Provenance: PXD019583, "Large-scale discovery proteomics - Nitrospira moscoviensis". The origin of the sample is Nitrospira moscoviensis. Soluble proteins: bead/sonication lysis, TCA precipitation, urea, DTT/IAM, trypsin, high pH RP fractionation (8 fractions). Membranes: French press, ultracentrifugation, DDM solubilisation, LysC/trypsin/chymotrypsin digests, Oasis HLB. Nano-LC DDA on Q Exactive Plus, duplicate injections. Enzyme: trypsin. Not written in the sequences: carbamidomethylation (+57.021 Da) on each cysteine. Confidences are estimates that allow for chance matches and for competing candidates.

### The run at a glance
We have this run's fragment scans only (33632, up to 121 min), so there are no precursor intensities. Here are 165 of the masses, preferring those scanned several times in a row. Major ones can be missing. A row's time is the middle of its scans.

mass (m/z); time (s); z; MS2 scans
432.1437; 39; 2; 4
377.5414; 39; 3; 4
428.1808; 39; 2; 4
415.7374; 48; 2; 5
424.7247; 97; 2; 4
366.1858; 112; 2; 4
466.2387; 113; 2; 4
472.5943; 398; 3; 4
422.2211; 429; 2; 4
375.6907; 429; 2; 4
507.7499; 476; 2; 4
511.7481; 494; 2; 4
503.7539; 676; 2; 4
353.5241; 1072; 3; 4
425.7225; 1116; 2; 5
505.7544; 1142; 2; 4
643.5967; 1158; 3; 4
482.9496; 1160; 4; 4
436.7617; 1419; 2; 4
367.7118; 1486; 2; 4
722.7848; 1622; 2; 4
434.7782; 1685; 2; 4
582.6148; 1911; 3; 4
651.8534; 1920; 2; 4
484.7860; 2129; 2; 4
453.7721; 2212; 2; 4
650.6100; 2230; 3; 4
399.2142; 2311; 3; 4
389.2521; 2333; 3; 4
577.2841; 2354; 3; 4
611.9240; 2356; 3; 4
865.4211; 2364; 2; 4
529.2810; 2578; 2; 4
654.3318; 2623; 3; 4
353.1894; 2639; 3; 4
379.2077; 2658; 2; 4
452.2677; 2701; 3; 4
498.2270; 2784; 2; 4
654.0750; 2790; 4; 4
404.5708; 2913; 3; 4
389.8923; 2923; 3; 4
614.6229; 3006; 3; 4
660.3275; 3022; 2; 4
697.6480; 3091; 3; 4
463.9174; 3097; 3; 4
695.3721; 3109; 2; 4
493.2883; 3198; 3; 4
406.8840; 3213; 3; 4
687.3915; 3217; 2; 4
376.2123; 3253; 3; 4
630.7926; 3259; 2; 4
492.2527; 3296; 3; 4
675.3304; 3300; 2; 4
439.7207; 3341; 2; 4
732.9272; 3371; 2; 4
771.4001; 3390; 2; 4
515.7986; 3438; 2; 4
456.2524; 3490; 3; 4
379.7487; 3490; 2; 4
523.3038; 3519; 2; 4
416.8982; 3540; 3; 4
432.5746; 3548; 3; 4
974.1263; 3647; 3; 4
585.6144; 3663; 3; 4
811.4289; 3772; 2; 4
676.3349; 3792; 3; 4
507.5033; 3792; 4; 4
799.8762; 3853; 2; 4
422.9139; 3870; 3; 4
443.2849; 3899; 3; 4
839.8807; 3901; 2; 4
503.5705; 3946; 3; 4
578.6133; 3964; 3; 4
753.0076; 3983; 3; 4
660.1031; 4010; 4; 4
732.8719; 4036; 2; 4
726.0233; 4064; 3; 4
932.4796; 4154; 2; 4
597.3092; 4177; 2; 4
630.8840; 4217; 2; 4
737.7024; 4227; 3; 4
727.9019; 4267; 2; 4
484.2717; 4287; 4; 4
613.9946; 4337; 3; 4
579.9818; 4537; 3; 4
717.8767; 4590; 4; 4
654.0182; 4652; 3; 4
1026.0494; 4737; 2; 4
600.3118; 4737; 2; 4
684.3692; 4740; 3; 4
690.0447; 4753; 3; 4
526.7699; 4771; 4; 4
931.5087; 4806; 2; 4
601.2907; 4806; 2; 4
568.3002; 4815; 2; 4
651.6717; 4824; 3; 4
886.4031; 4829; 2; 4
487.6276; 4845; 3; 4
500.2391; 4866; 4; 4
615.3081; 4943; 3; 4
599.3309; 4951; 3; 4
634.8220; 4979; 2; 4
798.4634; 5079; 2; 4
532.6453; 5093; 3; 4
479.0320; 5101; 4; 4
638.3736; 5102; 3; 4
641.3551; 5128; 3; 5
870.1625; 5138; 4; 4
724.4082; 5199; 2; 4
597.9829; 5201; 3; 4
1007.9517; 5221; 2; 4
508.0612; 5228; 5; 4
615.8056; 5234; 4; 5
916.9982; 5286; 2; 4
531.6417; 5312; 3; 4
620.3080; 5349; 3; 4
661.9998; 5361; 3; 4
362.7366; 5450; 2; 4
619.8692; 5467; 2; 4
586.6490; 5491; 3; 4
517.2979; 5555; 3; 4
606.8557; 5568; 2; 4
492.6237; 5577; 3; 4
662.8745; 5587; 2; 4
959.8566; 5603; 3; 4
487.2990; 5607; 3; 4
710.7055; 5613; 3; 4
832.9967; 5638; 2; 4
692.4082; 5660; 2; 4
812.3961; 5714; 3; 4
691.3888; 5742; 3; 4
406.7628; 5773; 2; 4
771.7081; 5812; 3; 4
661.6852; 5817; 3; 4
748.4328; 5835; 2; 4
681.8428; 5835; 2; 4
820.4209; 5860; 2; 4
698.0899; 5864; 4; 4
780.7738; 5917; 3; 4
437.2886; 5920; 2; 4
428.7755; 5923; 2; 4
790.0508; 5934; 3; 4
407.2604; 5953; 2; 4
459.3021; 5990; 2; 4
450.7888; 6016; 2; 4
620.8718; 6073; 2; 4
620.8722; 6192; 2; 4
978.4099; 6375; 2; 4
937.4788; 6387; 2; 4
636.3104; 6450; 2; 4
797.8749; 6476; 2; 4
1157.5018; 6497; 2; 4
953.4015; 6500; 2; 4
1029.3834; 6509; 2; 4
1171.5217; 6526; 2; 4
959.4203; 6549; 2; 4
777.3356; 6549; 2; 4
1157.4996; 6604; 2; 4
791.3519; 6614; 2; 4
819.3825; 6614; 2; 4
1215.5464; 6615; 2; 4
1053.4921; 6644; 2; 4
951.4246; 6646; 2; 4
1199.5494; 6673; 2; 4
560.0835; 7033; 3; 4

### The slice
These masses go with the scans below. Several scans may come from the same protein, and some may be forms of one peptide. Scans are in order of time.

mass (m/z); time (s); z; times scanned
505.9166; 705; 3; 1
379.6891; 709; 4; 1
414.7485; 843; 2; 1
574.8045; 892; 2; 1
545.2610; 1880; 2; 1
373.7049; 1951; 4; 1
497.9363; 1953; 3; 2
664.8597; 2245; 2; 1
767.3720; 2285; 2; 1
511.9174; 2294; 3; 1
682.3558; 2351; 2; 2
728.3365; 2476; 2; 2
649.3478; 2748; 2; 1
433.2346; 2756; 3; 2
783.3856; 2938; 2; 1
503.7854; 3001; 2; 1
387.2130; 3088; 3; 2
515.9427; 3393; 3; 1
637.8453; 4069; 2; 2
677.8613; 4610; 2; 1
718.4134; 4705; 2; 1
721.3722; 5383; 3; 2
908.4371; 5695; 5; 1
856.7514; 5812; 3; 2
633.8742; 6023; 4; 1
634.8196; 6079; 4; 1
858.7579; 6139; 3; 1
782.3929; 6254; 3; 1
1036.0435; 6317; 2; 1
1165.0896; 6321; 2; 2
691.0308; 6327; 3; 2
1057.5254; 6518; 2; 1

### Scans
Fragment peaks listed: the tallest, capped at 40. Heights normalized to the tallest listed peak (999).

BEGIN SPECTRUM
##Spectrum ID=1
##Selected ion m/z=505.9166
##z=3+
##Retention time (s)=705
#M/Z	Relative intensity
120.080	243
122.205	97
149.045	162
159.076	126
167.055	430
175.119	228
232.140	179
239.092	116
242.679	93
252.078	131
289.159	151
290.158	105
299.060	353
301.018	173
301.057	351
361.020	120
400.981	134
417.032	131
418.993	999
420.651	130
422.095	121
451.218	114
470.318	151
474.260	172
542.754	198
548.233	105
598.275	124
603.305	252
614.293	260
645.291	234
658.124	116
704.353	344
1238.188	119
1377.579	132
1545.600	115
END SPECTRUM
Peak annotations:
y1 +R	175.119
y2 +G	232.140
y3 +G	289.159
y6 +SGD	548.233
y7 +P	645.291
y11²⁺	542.754
b11²⁺	614.293
y12-NH3²⁺	598.275
Imm-F	120.080
Candidates, best first:
1. FRQPGERPSGDGGR (0.90)
Protein: Lipoprotein (NITMOv2_1951, A0A0K2GBP1)

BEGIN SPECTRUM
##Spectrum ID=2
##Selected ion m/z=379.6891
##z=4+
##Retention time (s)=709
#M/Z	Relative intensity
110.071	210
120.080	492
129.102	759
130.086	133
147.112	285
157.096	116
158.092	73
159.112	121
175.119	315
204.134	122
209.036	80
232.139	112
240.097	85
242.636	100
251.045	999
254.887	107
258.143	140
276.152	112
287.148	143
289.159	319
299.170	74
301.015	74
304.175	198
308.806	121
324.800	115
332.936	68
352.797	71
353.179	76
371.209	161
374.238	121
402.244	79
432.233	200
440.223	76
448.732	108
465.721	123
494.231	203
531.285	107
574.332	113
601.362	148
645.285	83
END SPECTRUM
The same neutral mass as scan 1, at another charge and at about the same time. The peaks in common include scan 1's y1, y2 and y3.
Peak annotations:
y1 +R	175.119
y2 +G	232.139
y3 +G	289.159
y9²⁺	465.721
y10²⁺ +G	494.231
b2 +FR	304.175
b3 +Q	432.233
y1-NH3	158.092
b2-NH3	287.148
internal PGER	440.223
Imm-F	120.080
Candidates, best first:
1. FRQPGERPSGDGGR (0.99)
Protein: Lipoprotein (NITMOv2_1951, A0A0K2GBP1)

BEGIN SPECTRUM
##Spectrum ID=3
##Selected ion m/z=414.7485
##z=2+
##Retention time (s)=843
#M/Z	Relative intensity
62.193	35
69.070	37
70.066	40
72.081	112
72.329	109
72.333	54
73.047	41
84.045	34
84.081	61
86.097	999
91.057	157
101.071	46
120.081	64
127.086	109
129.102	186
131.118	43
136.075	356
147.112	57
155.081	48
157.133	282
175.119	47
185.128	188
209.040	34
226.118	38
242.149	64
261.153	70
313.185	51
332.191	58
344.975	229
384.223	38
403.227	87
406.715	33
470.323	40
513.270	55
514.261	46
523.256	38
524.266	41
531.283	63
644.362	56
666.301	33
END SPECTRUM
Peak annotations:
y1 +K	147.112
y2 +N	261.153
y3 +A	332.191
y4 +A	403.227
y5 +Q	531.283
y6 +I	644.362
b2 +LA	185.128
y1-H2O	129.102
y5-NH3	514.261
a2	157.133
internal IQ	242.149
internal AIQ	313.185
internal AIQA	384.223
Imm-Q-NH3	84.045
Imm-K-NH3	84.081
Imm-L/I	86.097
Imm-Q	101.071
Candidates, best first:
1. LAIQAANK (0.99)
Protein: Lipoprotein (NITMOv2_1951, A0A0K2GBP1)

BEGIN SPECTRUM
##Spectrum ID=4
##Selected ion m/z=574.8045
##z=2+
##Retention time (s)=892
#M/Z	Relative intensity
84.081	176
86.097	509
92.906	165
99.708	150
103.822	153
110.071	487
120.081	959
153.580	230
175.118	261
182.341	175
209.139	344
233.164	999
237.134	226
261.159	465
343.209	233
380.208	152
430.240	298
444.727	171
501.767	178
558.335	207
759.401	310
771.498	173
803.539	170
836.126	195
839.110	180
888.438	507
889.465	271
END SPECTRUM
Peak annotations:
y1 +R	175.118
y3 +PA	343.209
y4 +S	430.240
y5 +K	558.335
y7 +SN	759.401
y7²⁺	380.208
y8 +E	888.438
y8²⁺	444.727
b2 +FL	261.159
a2	233.164
Imm-K-NH3	84.081
Imm-L/I	86.097
Imm-F	120.081
Candidates, best first:
1. FLESNKSPAR (0.99)
Protein: Isocitrate dehydrogenase [NADP] (idh, A0A0K2G8E9)

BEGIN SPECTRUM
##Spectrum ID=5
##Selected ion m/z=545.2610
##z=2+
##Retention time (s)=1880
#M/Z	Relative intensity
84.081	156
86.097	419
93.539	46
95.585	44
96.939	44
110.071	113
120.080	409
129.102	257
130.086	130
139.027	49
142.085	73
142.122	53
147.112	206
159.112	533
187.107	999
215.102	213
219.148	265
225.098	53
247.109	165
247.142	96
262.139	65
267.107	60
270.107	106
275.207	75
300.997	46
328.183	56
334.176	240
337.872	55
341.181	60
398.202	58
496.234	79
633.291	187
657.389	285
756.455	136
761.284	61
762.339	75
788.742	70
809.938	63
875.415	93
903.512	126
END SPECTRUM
Peak annotations:
y1 +K	147.112
y2 +D	262.139
y4 +SF	496.234
y5 +H	633.291
y6 +E	762.339
y7 +L	875.415
b2 +DV	215.102
b3 +L	328.183
y1-H2O	129.102
y1-NH3	130.086
a2	187.107
internal HS	225.098
internal EH	267.107
Imm-K-NH3	84.081
Imm-L/I	86.097
Imm-H	110.071
Imm-F	120.080
Candidates, best first:
1. DVLEHSFDK (0.99)
Protein: Lipoprotein (NITMOv2_1951, A0A0K2GBP1)

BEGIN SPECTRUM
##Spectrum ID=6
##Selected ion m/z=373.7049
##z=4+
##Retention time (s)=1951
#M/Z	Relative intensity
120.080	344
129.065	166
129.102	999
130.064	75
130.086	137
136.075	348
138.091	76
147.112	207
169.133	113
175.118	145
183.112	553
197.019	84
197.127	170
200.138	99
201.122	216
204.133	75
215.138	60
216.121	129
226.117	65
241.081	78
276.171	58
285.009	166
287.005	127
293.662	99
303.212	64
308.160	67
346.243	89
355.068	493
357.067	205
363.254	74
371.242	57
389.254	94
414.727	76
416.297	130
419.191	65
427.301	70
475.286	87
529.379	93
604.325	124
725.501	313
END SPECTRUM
Peak annotations:
y1 +K	147.112
y3 +AK	346.243
y4 +E	475.286
y5 +E	604.325
b2 +KF	276.171
b3 +L	389.254
y1-H2O	129.102
y1-NH3	130.086
y5-H2O²⁺	293.662
y7-NH3²⁺	414.727
b3-H2O	371.242
Imm-F	120.080
Candidates, best first:
1. KFLEEQIEEAKK (0.99)
Protein: Isocitrate dehydrogenase [NADP] (idh, A0A0K2G8E9)

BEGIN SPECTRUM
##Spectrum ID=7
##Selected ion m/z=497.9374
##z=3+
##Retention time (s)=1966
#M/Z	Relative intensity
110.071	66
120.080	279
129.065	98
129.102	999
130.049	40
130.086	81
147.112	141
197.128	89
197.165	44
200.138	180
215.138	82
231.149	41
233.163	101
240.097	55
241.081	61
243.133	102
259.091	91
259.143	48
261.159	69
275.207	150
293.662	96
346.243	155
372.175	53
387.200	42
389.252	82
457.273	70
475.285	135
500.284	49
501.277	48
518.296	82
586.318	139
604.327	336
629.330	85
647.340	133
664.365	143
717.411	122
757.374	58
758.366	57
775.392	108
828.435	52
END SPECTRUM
Same neutral mass as scan 6, at another charge and at about the same time. Recurring here: scan 6's b3, y1, y3, y4 and y5.
Peak annotations:
y1 +K	147.112
y2 +K	275.207
y3 +A	346.243
y4 +E	475.285
y5 +E	604.327
y6 +I	717.411
b3 +KFL	389.252
b4 +E	518.296
b5 +E	647.340
b6 +Q	775.392
y1-H2O	129.102
y1-NH3	130.086
y4-H2O	457.273
y5-H2O	586.318
y5-H2O²⁺	293.662
y7-NH3	828.435
b2-NH3	259.143
b4-H2O	500.284
b5-H2O	629.330
b6-NH3	758.366
internal AK	200.138
internal LE-CO	215.138
internal FL-CO	233.163
internal EE-H2O	241.081
internal LE	243.133
internal EE	259.091
internal FL	261.159
internal LEE	372.175
Imm-F	120.080
Candidates, best first:
1. KFLEEQIEEAKK (0.99)
Protein: Isocitrate dehydrogenase [NADP] (idh, A0A0K2G8E9)

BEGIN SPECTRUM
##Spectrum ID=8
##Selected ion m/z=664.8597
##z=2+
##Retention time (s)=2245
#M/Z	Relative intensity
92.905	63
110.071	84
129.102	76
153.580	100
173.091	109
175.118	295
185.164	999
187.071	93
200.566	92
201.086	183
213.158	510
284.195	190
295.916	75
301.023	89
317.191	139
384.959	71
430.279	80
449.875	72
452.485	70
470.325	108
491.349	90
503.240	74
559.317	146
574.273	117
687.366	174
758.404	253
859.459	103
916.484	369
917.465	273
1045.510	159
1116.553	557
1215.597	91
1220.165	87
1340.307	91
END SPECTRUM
Peak annotations:
y1 +R	175.118
y3 +AA	317.191
y4 +I	430.279
y5 +E	559.317
y6 +Q	687.366
y7 +A	758.404
y8 +T	859.459
y9 +G	916.484
y10 +E	1045.510
y11 +A	1116.553
b2 +IV	213.158
b3 +A	284.195
a2	185.164
internal TA	173.091
internal EG	187.071
internal AE	201.086
Candidates, best first:
1. IVAEGTAQEIAAR (0.99)
Protein: ABC-type transport system, ATP-binding component (NITMOv2_3673, A0A0K2GGH9)

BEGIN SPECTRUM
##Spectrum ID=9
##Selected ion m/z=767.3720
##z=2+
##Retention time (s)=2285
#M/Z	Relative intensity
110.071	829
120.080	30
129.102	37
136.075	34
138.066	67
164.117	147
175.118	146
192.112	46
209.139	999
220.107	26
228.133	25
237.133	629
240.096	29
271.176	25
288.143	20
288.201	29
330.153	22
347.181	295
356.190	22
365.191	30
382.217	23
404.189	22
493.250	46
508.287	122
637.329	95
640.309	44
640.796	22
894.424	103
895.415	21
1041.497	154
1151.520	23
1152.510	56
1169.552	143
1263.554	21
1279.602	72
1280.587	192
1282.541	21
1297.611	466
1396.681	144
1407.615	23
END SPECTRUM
Peak annotations:
y1 +R	175.118
y2 +L	288.201
y4 +GY	508.287
y5 +E	637.329
y7 +QE	894.424
y8 +F	1041.497
y9 +Q	1169.552
y10 +Q	1297.611
y11 +V	1396.681
b2 +HV	237.133
b3 +Q	365.191
b4 +Q	493.250
y2-NH3	271.176
y10-H2O	1279.602
y10-NH3	1280.587
y10-NH3²⁺	640.796
b3-H2O	347.181
a2	209.139
internal VQ	228.133
internal VQQ	356.190
internal QQF	404.189
Imm-H	110.071
Imm-F	120.080
Imm-Y	136.075
Candidates, best first:
1. HVQQFQEEGYLR (0.99)
Protein: Isocitrate dehydrogenase [NADP] (idh, A0A0K2G8E9)

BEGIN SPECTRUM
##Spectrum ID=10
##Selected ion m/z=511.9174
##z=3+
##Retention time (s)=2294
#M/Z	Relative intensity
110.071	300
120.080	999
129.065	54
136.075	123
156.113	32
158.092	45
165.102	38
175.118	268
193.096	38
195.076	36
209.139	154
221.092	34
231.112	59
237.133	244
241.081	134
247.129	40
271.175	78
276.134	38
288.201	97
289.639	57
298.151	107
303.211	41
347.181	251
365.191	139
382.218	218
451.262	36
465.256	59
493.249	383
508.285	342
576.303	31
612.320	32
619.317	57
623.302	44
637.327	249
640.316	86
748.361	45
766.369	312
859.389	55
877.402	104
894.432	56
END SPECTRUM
The same neutral mass as scan 9, at another charge and at about the same time. Shared peaks include that scan's b2, b3, b4, y1, y2, y4, y5 and y7.
Peak annotations:
y1 +R	175.118
y2 +L	288.201
y3 +Y	451.262
y4 +G	508.285
y5 +E	637.327
y6 +E	766.369
y7 +Q	894.432
b2 +HV	237.133
b3 +Q	365.191
b4 +Q	493.249
b4²⁺	247.129
b5 +F	640.316
y1-NH3	158.092
y2-NH3	271.175
y5-H2O	619.317
y6-H2O	748.361
y7-NH3	877.402
b3-H2O	347.181
a2	209.139
a4	465.256
a5	612.320
internal GY-CO	193.096
internal GY	221.092
internal QF	276.134
Imm-H	110.071
Imm-F	120.080
Imm-Y	136.075
Candidates, best first:
1. HVQQFQEEGYLR (0.99)
Protein: Isocitrate dehydrogenase [NADP] (idh, A0A0K2G8E9)

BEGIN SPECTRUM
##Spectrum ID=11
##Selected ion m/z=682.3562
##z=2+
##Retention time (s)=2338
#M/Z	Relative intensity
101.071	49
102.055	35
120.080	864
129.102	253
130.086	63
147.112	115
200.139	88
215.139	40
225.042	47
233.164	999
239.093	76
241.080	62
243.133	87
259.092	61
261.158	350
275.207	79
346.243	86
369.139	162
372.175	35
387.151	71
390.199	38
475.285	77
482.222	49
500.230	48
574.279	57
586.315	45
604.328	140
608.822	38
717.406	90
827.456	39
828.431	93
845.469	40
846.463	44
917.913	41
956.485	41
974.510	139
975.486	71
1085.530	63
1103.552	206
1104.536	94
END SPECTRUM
Compared with scan 7, the neutral mass is about 128.09 Da lighter. Recurring here: scan 7's y1, y2, y3, y4, y5 and y6. Moved by the same mass: scan 7's b3 to 261.158 (b2 here), b4 to 390.199 (b3 here).
Peak annotations:
y1 +K	147.112
y2 +K	275.207
y3 +A	346.243
y4 +E	475.285
y5 +E	604.328
y6 +I	717.406
y7 +Q	845.469
y8 +E	974.510
y9 +E	1103.552
y10²⁺ +L	608.822
b2 +FL	261.158
b3 +E	390.199
y1-H2O	129.102
y1-NH3	130.086
y5-H2O	586.315
y7-H2O	827.456
a2	233.164
internal AK	200.139
internal LE-CO	215.139
internal EE-H2O	241.080
internal LE	243.133
internal EE	259.092
internal EEQ-H2O	369.139
internal LEE	372.175
internal EEQ	387.151
internal LEEQ	500.230
Imm-Q	101.071
Imm-E	102.055
Imm-F	120.080
Candidates, best first:
1. FLEEQIEEAKK (0.99)
Protein: Isocitrate dehydrogenase [NADP] (idh, A0A0K2G8E9)

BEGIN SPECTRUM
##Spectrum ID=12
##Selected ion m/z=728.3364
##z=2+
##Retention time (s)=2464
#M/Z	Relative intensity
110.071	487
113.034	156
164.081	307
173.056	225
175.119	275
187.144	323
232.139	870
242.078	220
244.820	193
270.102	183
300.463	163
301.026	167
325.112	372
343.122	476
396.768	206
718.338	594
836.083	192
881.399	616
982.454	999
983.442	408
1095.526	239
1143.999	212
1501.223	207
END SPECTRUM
Peak annotations:
y1 +R	175.119
y2 +G	232.139
y7	718.338
y8 +Y	881.399
y9 +T	982.454
y10 +L	1095.526
b2 +DG	173.056
b3-H2O	242.078
b4-H2O	343.122
Candidates, best first:
1. DGSTLTYTVNGDGR (0.99)
Protein: Lipoprotein (NITMOv2_1951, A0A0K2GBP1)

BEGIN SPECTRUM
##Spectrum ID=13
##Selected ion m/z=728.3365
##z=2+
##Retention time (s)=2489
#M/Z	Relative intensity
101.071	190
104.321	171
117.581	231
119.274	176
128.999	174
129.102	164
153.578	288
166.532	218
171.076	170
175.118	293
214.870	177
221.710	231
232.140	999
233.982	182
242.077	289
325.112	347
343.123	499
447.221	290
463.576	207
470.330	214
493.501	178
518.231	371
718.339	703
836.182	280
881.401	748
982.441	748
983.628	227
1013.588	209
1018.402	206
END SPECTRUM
The same precursor as scan 12 and at about the same time. Recurring here: that scan's y1, y2, y7, y8 and y9.
Peak annotations:
y1 +R	175.118
y2 +G	232.140
y5 +NGD	518.231
y7 +TV	718.339
y8 +Y	881.401
y9 +T	982.441
b3-H2O	242.077
b4-H2O	343.123
Candidates, best first:
1. DGSTLTYTVNGDGR (0.90)
Protein: Lipoprotein (NITMOv2_1951, A0A0K2GBP1)

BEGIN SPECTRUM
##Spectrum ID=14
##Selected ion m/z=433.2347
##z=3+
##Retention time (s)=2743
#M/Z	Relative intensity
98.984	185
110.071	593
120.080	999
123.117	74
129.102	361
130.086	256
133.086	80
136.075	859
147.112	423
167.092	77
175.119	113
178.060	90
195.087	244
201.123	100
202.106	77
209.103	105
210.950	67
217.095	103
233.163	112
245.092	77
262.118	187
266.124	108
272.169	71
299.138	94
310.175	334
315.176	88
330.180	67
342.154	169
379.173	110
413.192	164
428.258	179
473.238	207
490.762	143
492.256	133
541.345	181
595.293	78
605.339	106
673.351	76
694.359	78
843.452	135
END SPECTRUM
Peak annotations:
y1 +K	147.112
y2 +Y	310.175
y3 +Y	473.238
y5 +TV	673.351
y7 +AV	843.452
y8²⁺ +H	490.762
y1-H2O	129.102
y1-NH3	130.086
a2	233.163
internal GH-CO	167.092
internal GH	195.087
internal VT	201.123
internal HA	209.103
internal GHA	266.124
internal FGH	342.154
internal FGHA	413.192
Imm-H	110.071
Imm-F	120.080
Imm-Y	136.075
Candidates, best first:
1. IFGHAVTVYYK (0.99)
Protein: Isocitrate dehydrogenase [NADP] (idh, A0A0K2G8E9)

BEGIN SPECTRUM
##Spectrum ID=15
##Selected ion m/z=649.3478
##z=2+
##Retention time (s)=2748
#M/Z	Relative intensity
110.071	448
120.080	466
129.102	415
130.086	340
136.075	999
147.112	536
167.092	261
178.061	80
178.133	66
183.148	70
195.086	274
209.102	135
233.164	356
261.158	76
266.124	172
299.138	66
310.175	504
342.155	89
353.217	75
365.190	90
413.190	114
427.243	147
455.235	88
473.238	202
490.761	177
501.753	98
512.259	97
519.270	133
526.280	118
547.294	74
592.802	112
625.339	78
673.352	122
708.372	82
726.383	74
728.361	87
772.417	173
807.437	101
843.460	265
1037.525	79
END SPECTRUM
Same neutral mass as scan 14, at another charge and at about the same time. Shared peaks include that scan's y1, y2, y3, y5, y7 and y8²⁺.
Peak annotations:
y1 +K	147.112
y2 +Y	310.175
y3 +Y	473.238
y5 +TV	673.352
y6 +V	772.417
y7 +A	843.460
y8²⁺ +H	490.761
y9 +G	1037.525
y9²⁺	519.270
y10²⁺ +F	592.802
b2 +IF	261.158
b4 +GH	455.235
b5 +A	526.280
b6 +V	625.339
b7 +T	726.383
y1-H2O	129.102
y1-NH3	130.086
b7-H2O	708.372
b8-H2O	807.437
a2	233.164
a4	427.243
internal GH-CO	167.092
internal GH	195.086
internal HA	209.102
internal GHA	266.124
internal FGH	342.155
internal GHAV	365.190
internal FGHA	413.190
Imm-H	110.071
Imm-F	120.080
Imm-Y	136.075
Candidates, best first:
1. IFGHAVTVYYK (0.99)
Protein: Isocitrate dehydrogenase [NADP] (idh, A0A0K2G8E9)

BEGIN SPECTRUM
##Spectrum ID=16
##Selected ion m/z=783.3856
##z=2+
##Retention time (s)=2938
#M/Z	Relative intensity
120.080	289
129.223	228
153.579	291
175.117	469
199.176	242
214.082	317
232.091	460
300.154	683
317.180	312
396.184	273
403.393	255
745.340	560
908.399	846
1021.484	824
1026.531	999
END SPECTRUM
Peak annotations:
y1 +R	175.117
y6	745.340
y7 +Y	908.399
y8 +L	1021.484
b3 +SSG	232.091
b3-H2O	214.082
Candidates, best first:
1. SSGLSILYTSHNMR (0.90)
Protein: ABC-type transport system, ATP-binding component (NITMOv2_3673, A0A0K2GGH9)

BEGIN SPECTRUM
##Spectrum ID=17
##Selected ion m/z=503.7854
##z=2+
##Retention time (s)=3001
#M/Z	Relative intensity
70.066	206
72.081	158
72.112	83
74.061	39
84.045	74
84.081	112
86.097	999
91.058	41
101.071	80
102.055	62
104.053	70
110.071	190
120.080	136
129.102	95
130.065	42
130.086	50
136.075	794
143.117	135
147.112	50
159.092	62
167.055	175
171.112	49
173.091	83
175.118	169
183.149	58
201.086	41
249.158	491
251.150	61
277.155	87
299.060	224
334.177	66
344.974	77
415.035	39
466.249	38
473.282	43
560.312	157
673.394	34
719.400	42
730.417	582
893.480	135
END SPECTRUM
Peak annotations:
y1 +R	175.118
y4 +NIA	473.282
y5 +S	560.312
y6 +L	673.394
y7 +G	730.417
y8 +Y	893.480
b2 +LY	277.155
b3 +G	334.177
a2	249.158
internal GL-CO	143.117
internal GL	171.112
Imm-L/I	86.097
Imm-Y	136.075
Candidates, best first:
1. LYGLSNIAR (0.99)
Protein: ABC-type transport system, ATP-binding component (NITMOv2_3673, A0A0K2GGH9)

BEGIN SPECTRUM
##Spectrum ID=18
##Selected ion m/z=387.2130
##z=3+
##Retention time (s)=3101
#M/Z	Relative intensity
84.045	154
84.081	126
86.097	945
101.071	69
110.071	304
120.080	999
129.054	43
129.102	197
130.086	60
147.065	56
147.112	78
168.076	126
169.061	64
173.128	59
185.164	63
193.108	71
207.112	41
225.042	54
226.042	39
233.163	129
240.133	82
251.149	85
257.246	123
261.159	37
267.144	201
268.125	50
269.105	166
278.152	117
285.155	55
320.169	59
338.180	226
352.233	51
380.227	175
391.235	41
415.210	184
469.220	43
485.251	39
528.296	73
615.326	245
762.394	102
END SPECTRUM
Peak annotations:
y1 +K	147.112
y2 +M	278.152
y3 +H	415.210
y4 +L	528.296
y5 +S	615.326
y6 +F	762.394
b3 +QGV	285.155
y1-H2O	129.102
y1-NH3	130.086
b2-H2O	168.076
b2-NH3	169.061
b3-H2O	267.144
b3-NH3	268.125
b4-H2O	380.227
a1	101.071
internal LF-CO	233.163
internal LH	251.149
internal LF	261.159
internal HM	269.105
internal SLH-H2O	320.169
internal SLH	338.180
internal SLHM	469.220
internal FSLH	485.251
Imm-Q-NH3	84.045
Imm-K-NH3	84.081
Imm-L/I	86.097
Imm-H	110.071
Imm-F	120.080
Candidates, best first:
1. QGVLFSLHMK (0.99)
Protein: Isocitrate dehydrogenase [NADP] (idh, A0A0K2G8E9)

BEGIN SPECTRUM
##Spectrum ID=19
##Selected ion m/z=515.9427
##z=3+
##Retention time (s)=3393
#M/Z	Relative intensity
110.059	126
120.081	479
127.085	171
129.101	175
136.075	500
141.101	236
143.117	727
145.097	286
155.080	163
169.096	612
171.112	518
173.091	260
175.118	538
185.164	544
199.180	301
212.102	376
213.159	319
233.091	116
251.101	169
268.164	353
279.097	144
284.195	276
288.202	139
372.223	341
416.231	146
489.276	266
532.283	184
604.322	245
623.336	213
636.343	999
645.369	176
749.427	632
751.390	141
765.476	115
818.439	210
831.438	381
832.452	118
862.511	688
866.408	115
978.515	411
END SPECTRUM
Peak annotations:
y1 +R	175.118
y4 +NKD	532.283
y5 +L	645.369
y6 +W	831.438
y6²⁺	416.231
y7 +F	978.515
y10²⁺ +PAV	623.336
b2 +AT	173.091
b2-H2O	155.080
b3-H2O	212.102
a2	145.097
internal PAV	268.164
Imm-F	120.081
Candidates, best first:
1. ATGAPAVFWLNKDR (0.99)
Protein: Isocitrate dehydrogenase [NADP] (idh, A0A0K2G8E9)

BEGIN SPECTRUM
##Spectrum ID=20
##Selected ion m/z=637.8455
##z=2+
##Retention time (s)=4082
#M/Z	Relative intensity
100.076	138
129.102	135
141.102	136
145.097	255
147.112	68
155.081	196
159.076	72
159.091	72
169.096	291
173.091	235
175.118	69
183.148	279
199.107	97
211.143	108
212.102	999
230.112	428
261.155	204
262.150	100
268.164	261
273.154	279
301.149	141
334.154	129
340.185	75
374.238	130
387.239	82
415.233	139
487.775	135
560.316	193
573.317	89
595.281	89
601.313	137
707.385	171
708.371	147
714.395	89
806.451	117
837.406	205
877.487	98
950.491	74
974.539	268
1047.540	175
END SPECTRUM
Relative to scan 19, the neutral mass is about 271.13 Da lighter. Shared peaks include scan 19's b2. Moved by the same mass, divided by the ion's charge: that scan's y4 to 261.155 (y2 here), y5 to 374.238 (y3 here), y6 to 560.316 (y4 here), y7 to 707.385 (y5 here), y10²⁺ to 487.775 (y8²⁺ here).
Peak annotations:
y1 +K	147.112
y2 +N	261.155
y3 +L	374.238
y4 +W	560.316
y5 +F	707.385
y6 +V	806.451
y7 +A	877.487
y8 +P	974.539
y8²⁺	487.775
b2 +AT	173.091
b3 +G	230.112
b4 +A	301.149
y1-H2O	129.102
b2-H2O	155.081
b3-H2O	212.102
a2	145.097
a4	273.154
internal AP-CO	141.102
internal TG	159.076
internal AP	169.096
internal PAV	268.164
internal FW	334.154
internal PAVF	415.233
internal PAVFW	601.313
internal PAVFWL	714.395
Imm-W	159.091
Candidates, best first:
1. ATGAPAVFWLNK (0.99)
Protein: Isocitrate dehydrogenase [NADP] (idh, A0A0K2G8E9)

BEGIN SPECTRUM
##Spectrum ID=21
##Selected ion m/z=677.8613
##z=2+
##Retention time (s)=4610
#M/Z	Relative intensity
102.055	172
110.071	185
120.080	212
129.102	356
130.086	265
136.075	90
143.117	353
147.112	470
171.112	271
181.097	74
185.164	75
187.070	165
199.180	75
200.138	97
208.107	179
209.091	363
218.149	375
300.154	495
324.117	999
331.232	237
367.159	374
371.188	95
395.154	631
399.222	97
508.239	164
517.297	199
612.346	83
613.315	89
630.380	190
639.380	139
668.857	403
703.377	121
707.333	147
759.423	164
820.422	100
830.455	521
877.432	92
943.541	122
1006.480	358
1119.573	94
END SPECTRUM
Peak annotations:
y1 +K	147.112
y2 +A	218.149
y3 +L	331.232
y5 +GE	517.297
y6 +L	630.380
y7 +E	759.423
y8 +A	830.455
y9 +L	943.541
y1-H2O	129.102
y1-NH3	130.086
y2-H2O	200.138
b2-H2O	208.107
b2-NH3	209.091
b3-NH3	324.117
b4-NH3	395.154
b5-NH3	508.239
b7-H2O	707.333
b8-H2O	820.422
b9-H2O	877.432
b10-H2O	1006.480
b11-H2O	1119.573
p-H2O²⁺	668.857
internal LG-CO	143.117
internal LG	171.112
internal DA	187.070
internal DAL	300.154
internal DALA	371.188
Imm-E	102.055
Candidates, best first:
1. QPDALAELGELAK (0.99)
Protein: Isocitrate dehydrogenase [NADP] (idh, A0A0K2G8E9)

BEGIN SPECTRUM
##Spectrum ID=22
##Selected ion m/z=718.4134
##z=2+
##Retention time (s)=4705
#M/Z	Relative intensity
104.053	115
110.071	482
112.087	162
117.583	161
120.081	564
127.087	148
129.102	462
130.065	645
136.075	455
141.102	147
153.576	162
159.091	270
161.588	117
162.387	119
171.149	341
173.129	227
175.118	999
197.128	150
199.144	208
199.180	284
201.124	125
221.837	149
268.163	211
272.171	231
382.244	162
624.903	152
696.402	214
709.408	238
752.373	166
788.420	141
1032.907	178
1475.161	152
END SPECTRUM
Peak annotations:
y1 +R	175.118
y2 +P	272.171
p-H2O²⁺	709.408
Imm-R-NH3	112.087
Candidates, best first:
1. KGTPRGPNSLRPR (0.60)
Protein: Sulfatase-modifying factor enzyme-like domain-containing protein (NITMOv2_1082, A0A0K2G983), if the peptide is right

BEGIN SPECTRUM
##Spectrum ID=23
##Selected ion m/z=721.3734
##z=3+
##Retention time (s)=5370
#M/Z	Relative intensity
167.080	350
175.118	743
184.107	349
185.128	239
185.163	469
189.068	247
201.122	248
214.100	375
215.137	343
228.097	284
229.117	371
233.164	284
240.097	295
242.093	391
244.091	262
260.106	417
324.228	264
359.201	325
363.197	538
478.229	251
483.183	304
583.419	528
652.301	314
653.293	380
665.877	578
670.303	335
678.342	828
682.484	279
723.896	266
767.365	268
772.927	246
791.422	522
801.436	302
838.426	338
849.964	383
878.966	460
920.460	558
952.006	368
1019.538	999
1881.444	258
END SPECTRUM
Peak annotations:
y1 +R	175.118
y3 +ST	363.197
y4 +D	478.229
y6 +SL	678.342
y7 +L	791.422
y8 +E	920.460
y9 +V	1019.538
b7	670.303
b2-NH3	240.097
b5-NH3	483.183
b7-H2O	652.301
b7-NH3	653.293
internal AGD	244.091
Candidates, best first:
1. QQAGDVAISGTIVELSLDSTR as its M+2 isotope (0.90)
Protein: Lipoprotein (NITMOv2_1951, A0A0K2GBP1)

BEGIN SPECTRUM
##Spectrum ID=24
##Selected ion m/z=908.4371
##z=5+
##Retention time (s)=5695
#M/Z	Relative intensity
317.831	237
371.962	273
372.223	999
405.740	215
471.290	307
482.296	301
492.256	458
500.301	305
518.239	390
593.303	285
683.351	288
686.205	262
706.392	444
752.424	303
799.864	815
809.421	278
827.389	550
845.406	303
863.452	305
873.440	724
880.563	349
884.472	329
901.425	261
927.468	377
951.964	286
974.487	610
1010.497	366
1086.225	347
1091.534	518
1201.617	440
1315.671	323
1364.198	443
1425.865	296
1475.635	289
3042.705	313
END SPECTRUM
Peak annotations: none
Candidates, best first: no reliable match

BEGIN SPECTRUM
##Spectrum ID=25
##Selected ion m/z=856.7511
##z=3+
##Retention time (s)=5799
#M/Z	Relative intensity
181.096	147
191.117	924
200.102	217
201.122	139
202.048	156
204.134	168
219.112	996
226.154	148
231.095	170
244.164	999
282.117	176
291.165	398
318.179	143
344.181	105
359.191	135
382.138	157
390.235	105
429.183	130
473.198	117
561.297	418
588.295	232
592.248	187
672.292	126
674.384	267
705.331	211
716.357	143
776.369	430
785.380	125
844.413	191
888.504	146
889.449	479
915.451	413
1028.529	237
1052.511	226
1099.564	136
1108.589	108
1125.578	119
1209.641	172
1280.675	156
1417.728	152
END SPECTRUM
Peak annotations:
y2 +PK	244.164
y3 +D	359.191
y5 +TQ	588.295
y6 +Q	716.357
y7 +Q	844.413
y8 +A	915.451
y9 +L	1028.529
y10 +A	1099.564
b3 +GSH	282.117
b4 +F	429.183
b5 +Y	592.248
b6 +L	705.331
b7 +A	776.369
b8 +L	889.449
b9 +Y	1052.511
y2-H2O	226.154
internal AQ	200.102
internal YW(+31.99)	382.138
internal QTQD	473.198
Candidates, best first:
1. GSHFYLALYW(+31.99)AQALAQQTQDPK (0.85)
Protein: Isocitrate dehydrogenase [NADP] (idh, A0A0K2G8E9)

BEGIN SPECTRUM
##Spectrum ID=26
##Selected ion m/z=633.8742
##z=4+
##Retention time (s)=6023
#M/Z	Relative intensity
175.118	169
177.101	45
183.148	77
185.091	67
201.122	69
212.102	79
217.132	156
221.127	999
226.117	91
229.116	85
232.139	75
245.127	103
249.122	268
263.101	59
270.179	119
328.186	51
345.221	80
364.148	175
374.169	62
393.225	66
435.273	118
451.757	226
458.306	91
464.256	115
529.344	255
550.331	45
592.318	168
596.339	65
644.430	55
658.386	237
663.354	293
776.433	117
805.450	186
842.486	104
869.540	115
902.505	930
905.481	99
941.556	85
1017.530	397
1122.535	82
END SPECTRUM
Peak annotations: none
Candidates, best first: no confident match

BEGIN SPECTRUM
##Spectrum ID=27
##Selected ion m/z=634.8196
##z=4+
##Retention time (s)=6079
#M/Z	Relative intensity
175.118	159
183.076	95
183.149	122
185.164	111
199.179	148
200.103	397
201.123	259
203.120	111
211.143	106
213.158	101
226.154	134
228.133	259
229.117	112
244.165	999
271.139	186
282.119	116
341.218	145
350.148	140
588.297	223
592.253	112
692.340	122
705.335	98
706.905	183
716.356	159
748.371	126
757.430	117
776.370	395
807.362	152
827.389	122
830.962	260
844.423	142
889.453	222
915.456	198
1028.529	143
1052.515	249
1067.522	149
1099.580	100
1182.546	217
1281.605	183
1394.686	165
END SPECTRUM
Relative to scan 25, this peptide measures about 31.98 Da lighter. Recurring here: that scan's b9, y2, y5, y6, y7, y8, y9 and y10.
Peak annotations:
y2 +PK	244.165
y5 +TQD	588.297
y6 +Q	716.356
y7 +Q	844.423
y8 +A	915.456
y9 +L	1028.529
y10 +A	1099.580
b3 +GSH	282.119
b5 +FY	592.253
b6 +L	705.335
b7 +A	776.370
b8 +L	889.453
b9 +Y	1052.515
y2-H2O	226.154
y7-NH3	827.389
a7	748.371
internal AQ	200.103
internal AQA	271.139
internal YW	350.148
Candidates, best first:
1. GSHFYLALYWAQALAQQTQDPK (0.99)
Protein: Isocitrate dehydrogenase [NADP] (idh, A0A0K2G8E9)
Looks chimeric with: GIGGIIIVDFIDMEREK [z=3] - b3 228.133, y5 692.340, y6 807.362, y8 1067.522, y9 1182.546, y10 1281.605, y11 1394.686

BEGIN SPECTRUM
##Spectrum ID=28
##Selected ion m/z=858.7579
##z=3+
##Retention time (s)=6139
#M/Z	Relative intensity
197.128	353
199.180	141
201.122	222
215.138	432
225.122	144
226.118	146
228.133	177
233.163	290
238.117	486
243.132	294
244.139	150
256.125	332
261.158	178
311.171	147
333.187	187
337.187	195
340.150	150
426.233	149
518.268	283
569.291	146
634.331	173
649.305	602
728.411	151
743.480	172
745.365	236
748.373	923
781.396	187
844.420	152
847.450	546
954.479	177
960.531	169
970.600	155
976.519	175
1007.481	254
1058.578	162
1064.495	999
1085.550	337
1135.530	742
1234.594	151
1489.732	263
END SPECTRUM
Peak annotations:
y3 +GTR	333.187
y5 +NA	518.268
y6 +M	649.305
y7 +V	748.373
y8 +V	847.450
y9 +C	1007.481
y10 +G	1064.495
y11 +A	1135.530
y12 +V	1234.594
y15 +PGT	1489.732
y15²⁺	745.365
b2 +SL	201.122
b8	844.420
b11 +AGI	1085.550
b6-H2O	569.291
b10-H2O	954.479
internal LE-CO	215.138
internal LE-H2O	225.122
internal VAG	228.133
internal LE	243.132
internal PGTVA	426.233
Candidates, best first:
1. SLSGLEWAAGIPGTVAGCVVMNAGTR (0.90)
Protein: UDP-N-acetylenolpyruvoylglucosamine reductase (murB, A0A0K2G802)

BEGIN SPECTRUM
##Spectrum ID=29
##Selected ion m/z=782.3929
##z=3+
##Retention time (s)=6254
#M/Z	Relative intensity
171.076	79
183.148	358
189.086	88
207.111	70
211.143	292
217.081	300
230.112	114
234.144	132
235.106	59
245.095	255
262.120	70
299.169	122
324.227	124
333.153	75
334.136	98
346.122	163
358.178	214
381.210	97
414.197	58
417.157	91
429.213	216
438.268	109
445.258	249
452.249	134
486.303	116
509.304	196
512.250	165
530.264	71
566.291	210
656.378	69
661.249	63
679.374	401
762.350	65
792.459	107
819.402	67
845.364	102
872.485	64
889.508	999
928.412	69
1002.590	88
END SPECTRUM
Peak annotations:
y2 +SK	234.144
y3 +F	381.210
y4 +A	452.249
y5 +N	566.291
y6 +I	679.374
y7 +I	792.459
y8 +P	889.508
y8²⁺	445.258
y9 +L	1002.590
b2 +TD	217.081
b3 +E	346.122
b4 +A	417.157
b6 +PM(+15.99)	661.249
b8 +LA	845.364
y8-NH3	872.485
b9-H2O	928.412
a2	189.086
internal LP-CO	183.148
internal SF-CO	207.111
internal LP	211.143
internal SF	235.106
internal PM(+15.99)	245.095
internal INA	299.169
internal LPI	324.227
internal NAF	333.153
internal PM(+15.99)L	358.178
internal APM(+15.99)L	429.213
internal PIIN	438.268
internal PIINA	509.304
internal PM(+15.99)LAT	530.264
Candidates, best first:
1. TDEAPM(+15.99)LATYSFLPIINAFSK (0.99)
Protein: Isocitrate dehydrogenase [NADP] (idh, A0A0K2G8E9)

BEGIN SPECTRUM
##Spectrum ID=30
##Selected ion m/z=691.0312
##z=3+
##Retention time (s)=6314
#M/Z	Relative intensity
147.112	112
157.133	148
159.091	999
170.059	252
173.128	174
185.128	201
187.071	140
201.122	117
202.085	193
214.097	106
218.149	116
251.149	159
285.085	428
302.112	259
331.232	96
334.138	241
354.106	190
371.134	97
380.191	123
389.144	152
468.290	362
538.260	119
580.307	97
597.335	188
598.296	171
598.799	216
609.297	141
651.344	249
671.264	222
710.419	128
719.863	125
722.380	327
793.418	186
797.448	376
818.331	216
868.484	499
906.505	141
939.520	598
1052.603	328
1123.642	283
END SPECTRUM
Peak annotations:
y1 +K	147.112
y2 +A	218.149
y3 +L	331.232
y4 +H	468.290
y5 +E	597.335
y6 +L	710.419
y7 +S	797.448
y8 +A	868.484
y9 +A	939.520
y10 +L	1052.603
y11 +A	1123.642
b2 +WD	302.112
b3 +S	389.144
y2-NH3	201.122
y5-NH3	580.307
b3-H2O	371.134
internal LA-CO	157.133
internal LA	185.128
internal GE	187.071
internal HL	251.149
internal GEF	334.138
internal LEH	380.191
Imm-W	159.091
Candidates, best first:
1. WDSLGEFLALAASLEHLAK (0.99)
Protein: Isocitrate dehydrogenase [NADP] (idh, A0A0K2G8E9)

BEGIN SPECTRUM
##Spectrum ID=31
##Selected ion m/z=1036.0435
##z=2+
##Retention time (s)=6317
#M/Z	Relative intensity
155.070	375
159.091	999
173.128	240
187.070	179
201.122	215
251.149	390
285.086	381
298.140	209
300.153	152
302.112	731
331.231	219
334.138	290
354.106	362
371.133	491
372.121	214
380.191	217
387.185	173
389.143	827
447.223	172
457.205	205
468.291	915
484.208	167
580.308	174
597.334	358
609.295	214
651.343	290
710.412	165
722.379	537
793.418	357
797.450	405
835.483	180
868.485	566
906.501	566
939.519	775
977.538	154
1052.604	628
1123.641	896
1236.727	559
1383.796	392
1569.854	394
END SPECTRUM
The same neutral mass as scan 30, at another charge and at about the same time. Recurring here: scan 30's y4, y5, y6, y7, y8, y9, y10 and y11.
Peak annotations:
y3 +LAK	331.231
y4 +H	468.291
y5 +E	597.334
y6 +L	710.412
y7 +S	797.450
y8 +A	868.485
y9 +A	939.519
y10 +L	1052.604
y11 +A	1123.641
y12 +L	1236.727
y13 +F	1383.796
y15 +GE	1569.854
b2 +WD	302.112
b3 +S	389.143
y2-NH3	201.122
y5-NH3	580.308
b3-H2O	371.133
internal GE	187.070
internal HL	251.149
internal LGE	300.153
internal GEF	334.138
internal LEH	380.191
internal SLGE	387.185
internal LGEF	447.223
Imm-W	159.091
Candidates, best first:
1. WDSLGEFLALAASLEHLAK (0.99)
Protein: Isocitrate dehydrogenase [NADP] (idh, A0A0K2G8E9)

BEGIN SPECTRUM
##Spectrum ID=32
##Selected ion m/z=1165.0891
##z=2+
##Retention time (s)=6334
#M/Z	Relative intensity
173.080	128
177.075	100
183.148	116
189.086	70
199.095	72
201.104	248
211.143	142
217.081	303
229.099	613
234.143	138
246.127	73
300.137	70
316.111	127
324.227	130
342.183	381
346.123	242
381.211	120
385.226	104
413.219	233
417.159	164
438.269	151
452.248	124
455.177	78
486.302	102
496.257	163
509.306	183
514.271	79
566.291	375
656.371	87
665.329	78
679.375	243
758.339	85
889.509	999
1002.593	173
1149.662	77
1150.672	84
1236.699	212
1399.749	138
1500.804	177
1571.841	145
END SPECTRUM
Relative to scan 29, this peptide measures about 15.99 Da lighter. Recurring here: scan 29's b4, y2, y3, y4, y5, y6, y8 and y9.
Peak annotations:
y2 +SK	234.143
y3 +F	381.211
y4 +A	452.248
y5 +N	566.291
y6 +I	679.375
y8 +PI	889.509
y9 +L	1002.593
y10 +F	1149.662
y11 +S	1236.699
y12 +Y	1399.749
y13 +T	1500.804
y14 +A	1571.841
b2 +TD	217.081
b3 +E	346.123
b4 +A	417.159
b7 +PML	758.339
a2	189.086
internal LP-CO	183.148
internal PM-CO	201.104
internal LP	211.143
internal PM	229.099
internal APM	300.137
internal DEA	316.111
internal LPI	324.227
internal PML	342.183
internal APML	413.219
internal PIIN	438.269
internal PIINA	509.306
internal PMLAT	514.271
internal PIINAF	656.371
y10 isotope	1150.672
Candidates, best first:
1. TDEAPMLATYSFLPIINAFSK (0.99)
Protein: Isocitrate dehydrogenase [NADP] (idh, A0A0K2G8E9)

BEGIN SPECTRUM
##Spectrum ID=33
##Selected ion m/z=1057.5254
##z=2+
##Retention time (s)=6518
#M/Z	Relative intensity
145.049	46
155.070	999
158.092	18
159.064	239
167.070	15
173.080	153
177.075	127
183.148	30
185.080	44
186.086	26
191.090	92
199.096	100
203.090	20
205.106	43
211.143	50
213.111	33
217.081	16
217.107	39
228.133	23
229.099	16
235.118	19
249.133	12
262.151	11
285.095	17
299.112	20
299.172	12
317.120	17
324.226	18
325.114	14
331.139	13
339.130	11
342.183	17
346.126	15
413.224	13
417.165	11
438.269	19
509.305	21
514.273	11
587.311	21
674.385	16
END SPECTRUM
Compared with scan 32, the neutral mass is about 215.13 Da lighter. The peaks in common include scan 32's b2, b3 and b4. Shifted by that mass: that scan's y8 to 674.385 (y6 here).
Peak annotations:
y6	674.385
b2 +TD	217.081
b3 +E	346.126
b4 +A	417.165
Candidates, best first:
1. TDEAPMLATYSFLPIINAF (0.55)
Protein: Isocitrate dehydrogenase [NADP] (idh, A0A0K2G8E9), if the peptide is right

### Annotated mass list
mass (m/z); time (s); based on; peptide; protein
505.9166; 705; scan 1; FRQPGERPSGDGGR; Lipoprotein (A0A0K2GBP1)
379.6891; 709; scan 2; FRQPGERPSGDGGR; Lipoprotein (A0A0K2GBP1)
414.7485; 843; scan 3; LAIQAANK; Lipoprotein (A0A0K2GBP1)
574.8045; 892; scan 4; FLESNKSPAR; idh
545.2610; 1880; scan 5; DVLEHSFDK; Lipoprotein (A0A0K2GBP1)
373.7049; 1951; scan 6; KFLEEQIEEAKK; idh
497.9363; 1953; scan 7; KFLEEQIEEAKK; idh
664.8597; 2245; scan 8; IVAEGTAQEIAAR; ABC-type transport system, ATP-binding component (A0A0K2GGH9)
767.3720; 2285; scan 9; HVQQFQEEGYLR; idh
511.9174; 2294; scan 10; HVQQFQEEGYLR; idh
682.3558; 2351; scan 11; FLEEQIEEAKK; idh
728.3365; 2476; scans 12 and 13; DGSTLTYTVNGDGR; Lipoprotein (A0A0K2GBP1)
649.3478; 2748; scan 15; IFGHAVTVYYK; idh
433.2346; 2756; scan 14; IFGHAVTVYYK; idh
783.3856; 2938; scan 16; SSGLSILYTSHNMR; ABC-type transport system, ATP-binding component (A0A0K2GGH9)
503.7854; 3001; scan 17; LYGLSNIAR; ABC-type transport system, ATP-binding component (A0A0K2GGH9)
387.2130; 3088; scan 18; QGVLFSLHMK; idh
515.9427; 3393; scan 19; ATGAPAVFWLNKDR; idh
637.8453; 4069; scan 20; ATGAPAVFWLNK; idh
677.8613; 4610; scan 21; QPDALAELGELAK; idh
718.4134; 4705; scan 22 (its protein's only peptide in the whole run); KGTPRGPNSLRPR (uncertain); Sulfatase-modifying factor enzyme-like domain-containing protein (A0A0K2G983), if the peptide is right (rests on one peptide)
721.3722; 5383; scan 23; QQAGDVAISGTIVELSLDSTR as its M+2 isotope; Lipoprotein (A0A0K2GBP1)
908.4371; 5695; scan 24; unknown; -
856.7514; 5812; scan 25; GSHFYLALYW(+31.99)AQALAQQTQDPK; idh
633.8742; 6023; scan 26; unknown; -
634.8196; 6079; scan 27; GSHFYLALYWAQALAQQTQDPK; idh
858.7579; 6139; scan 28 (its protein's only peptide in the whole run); SLSGLEWAAGIPGTVAGCVVMNAGTR; murB (rests on one peptide)
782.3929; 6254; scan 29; TDEAPM(+15.99)LATYSFLPIINAFSK; idh
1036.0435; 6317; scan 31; WDSLGEFLALAASLEHLAK; idh
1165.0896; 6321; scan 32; TDEAPMLATYSFLPIINAFSK; idh
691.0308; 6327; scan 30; WDSLGEFLALAASLEHLAK; idh
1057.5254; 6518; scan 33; TDEAPMLATYSFLPIINAF (uncertain); idh, if the peptide is right

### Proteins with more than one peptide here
- Scans 1, 2, 3, 5, 12, 13 and 23: 5 peptides of Lipoprotein (NITMOv2_1951, A0A0K2GBP1). These scans cover residues 105-125, 138-159, 176-184 and 198-211 of its 211 residues.
- Scans 4, 6, 7, 9, 10, 11, 14, 15, 18, 19, 20, 21, 25, 27, 29, 30, 31 and 32: 12 peptides of Isocitrate dehydrogenase [NADP] (idh, A0A0K2G8E9). These scans cover residues 12-32, 63-75, 235-256, 267-277, 480-493, 590-620, 641-650 and 659-680 of its 743 residues. Scan 33 may belong here too.
- Scans 8, 16 and 17: 3 peptides of ABC-type transport system, ATP-binding component (NITMOv2_3673, A0A0K2GGH9). These scans cover residues 105-113, 183-196 and 213-225 of its 243 residues.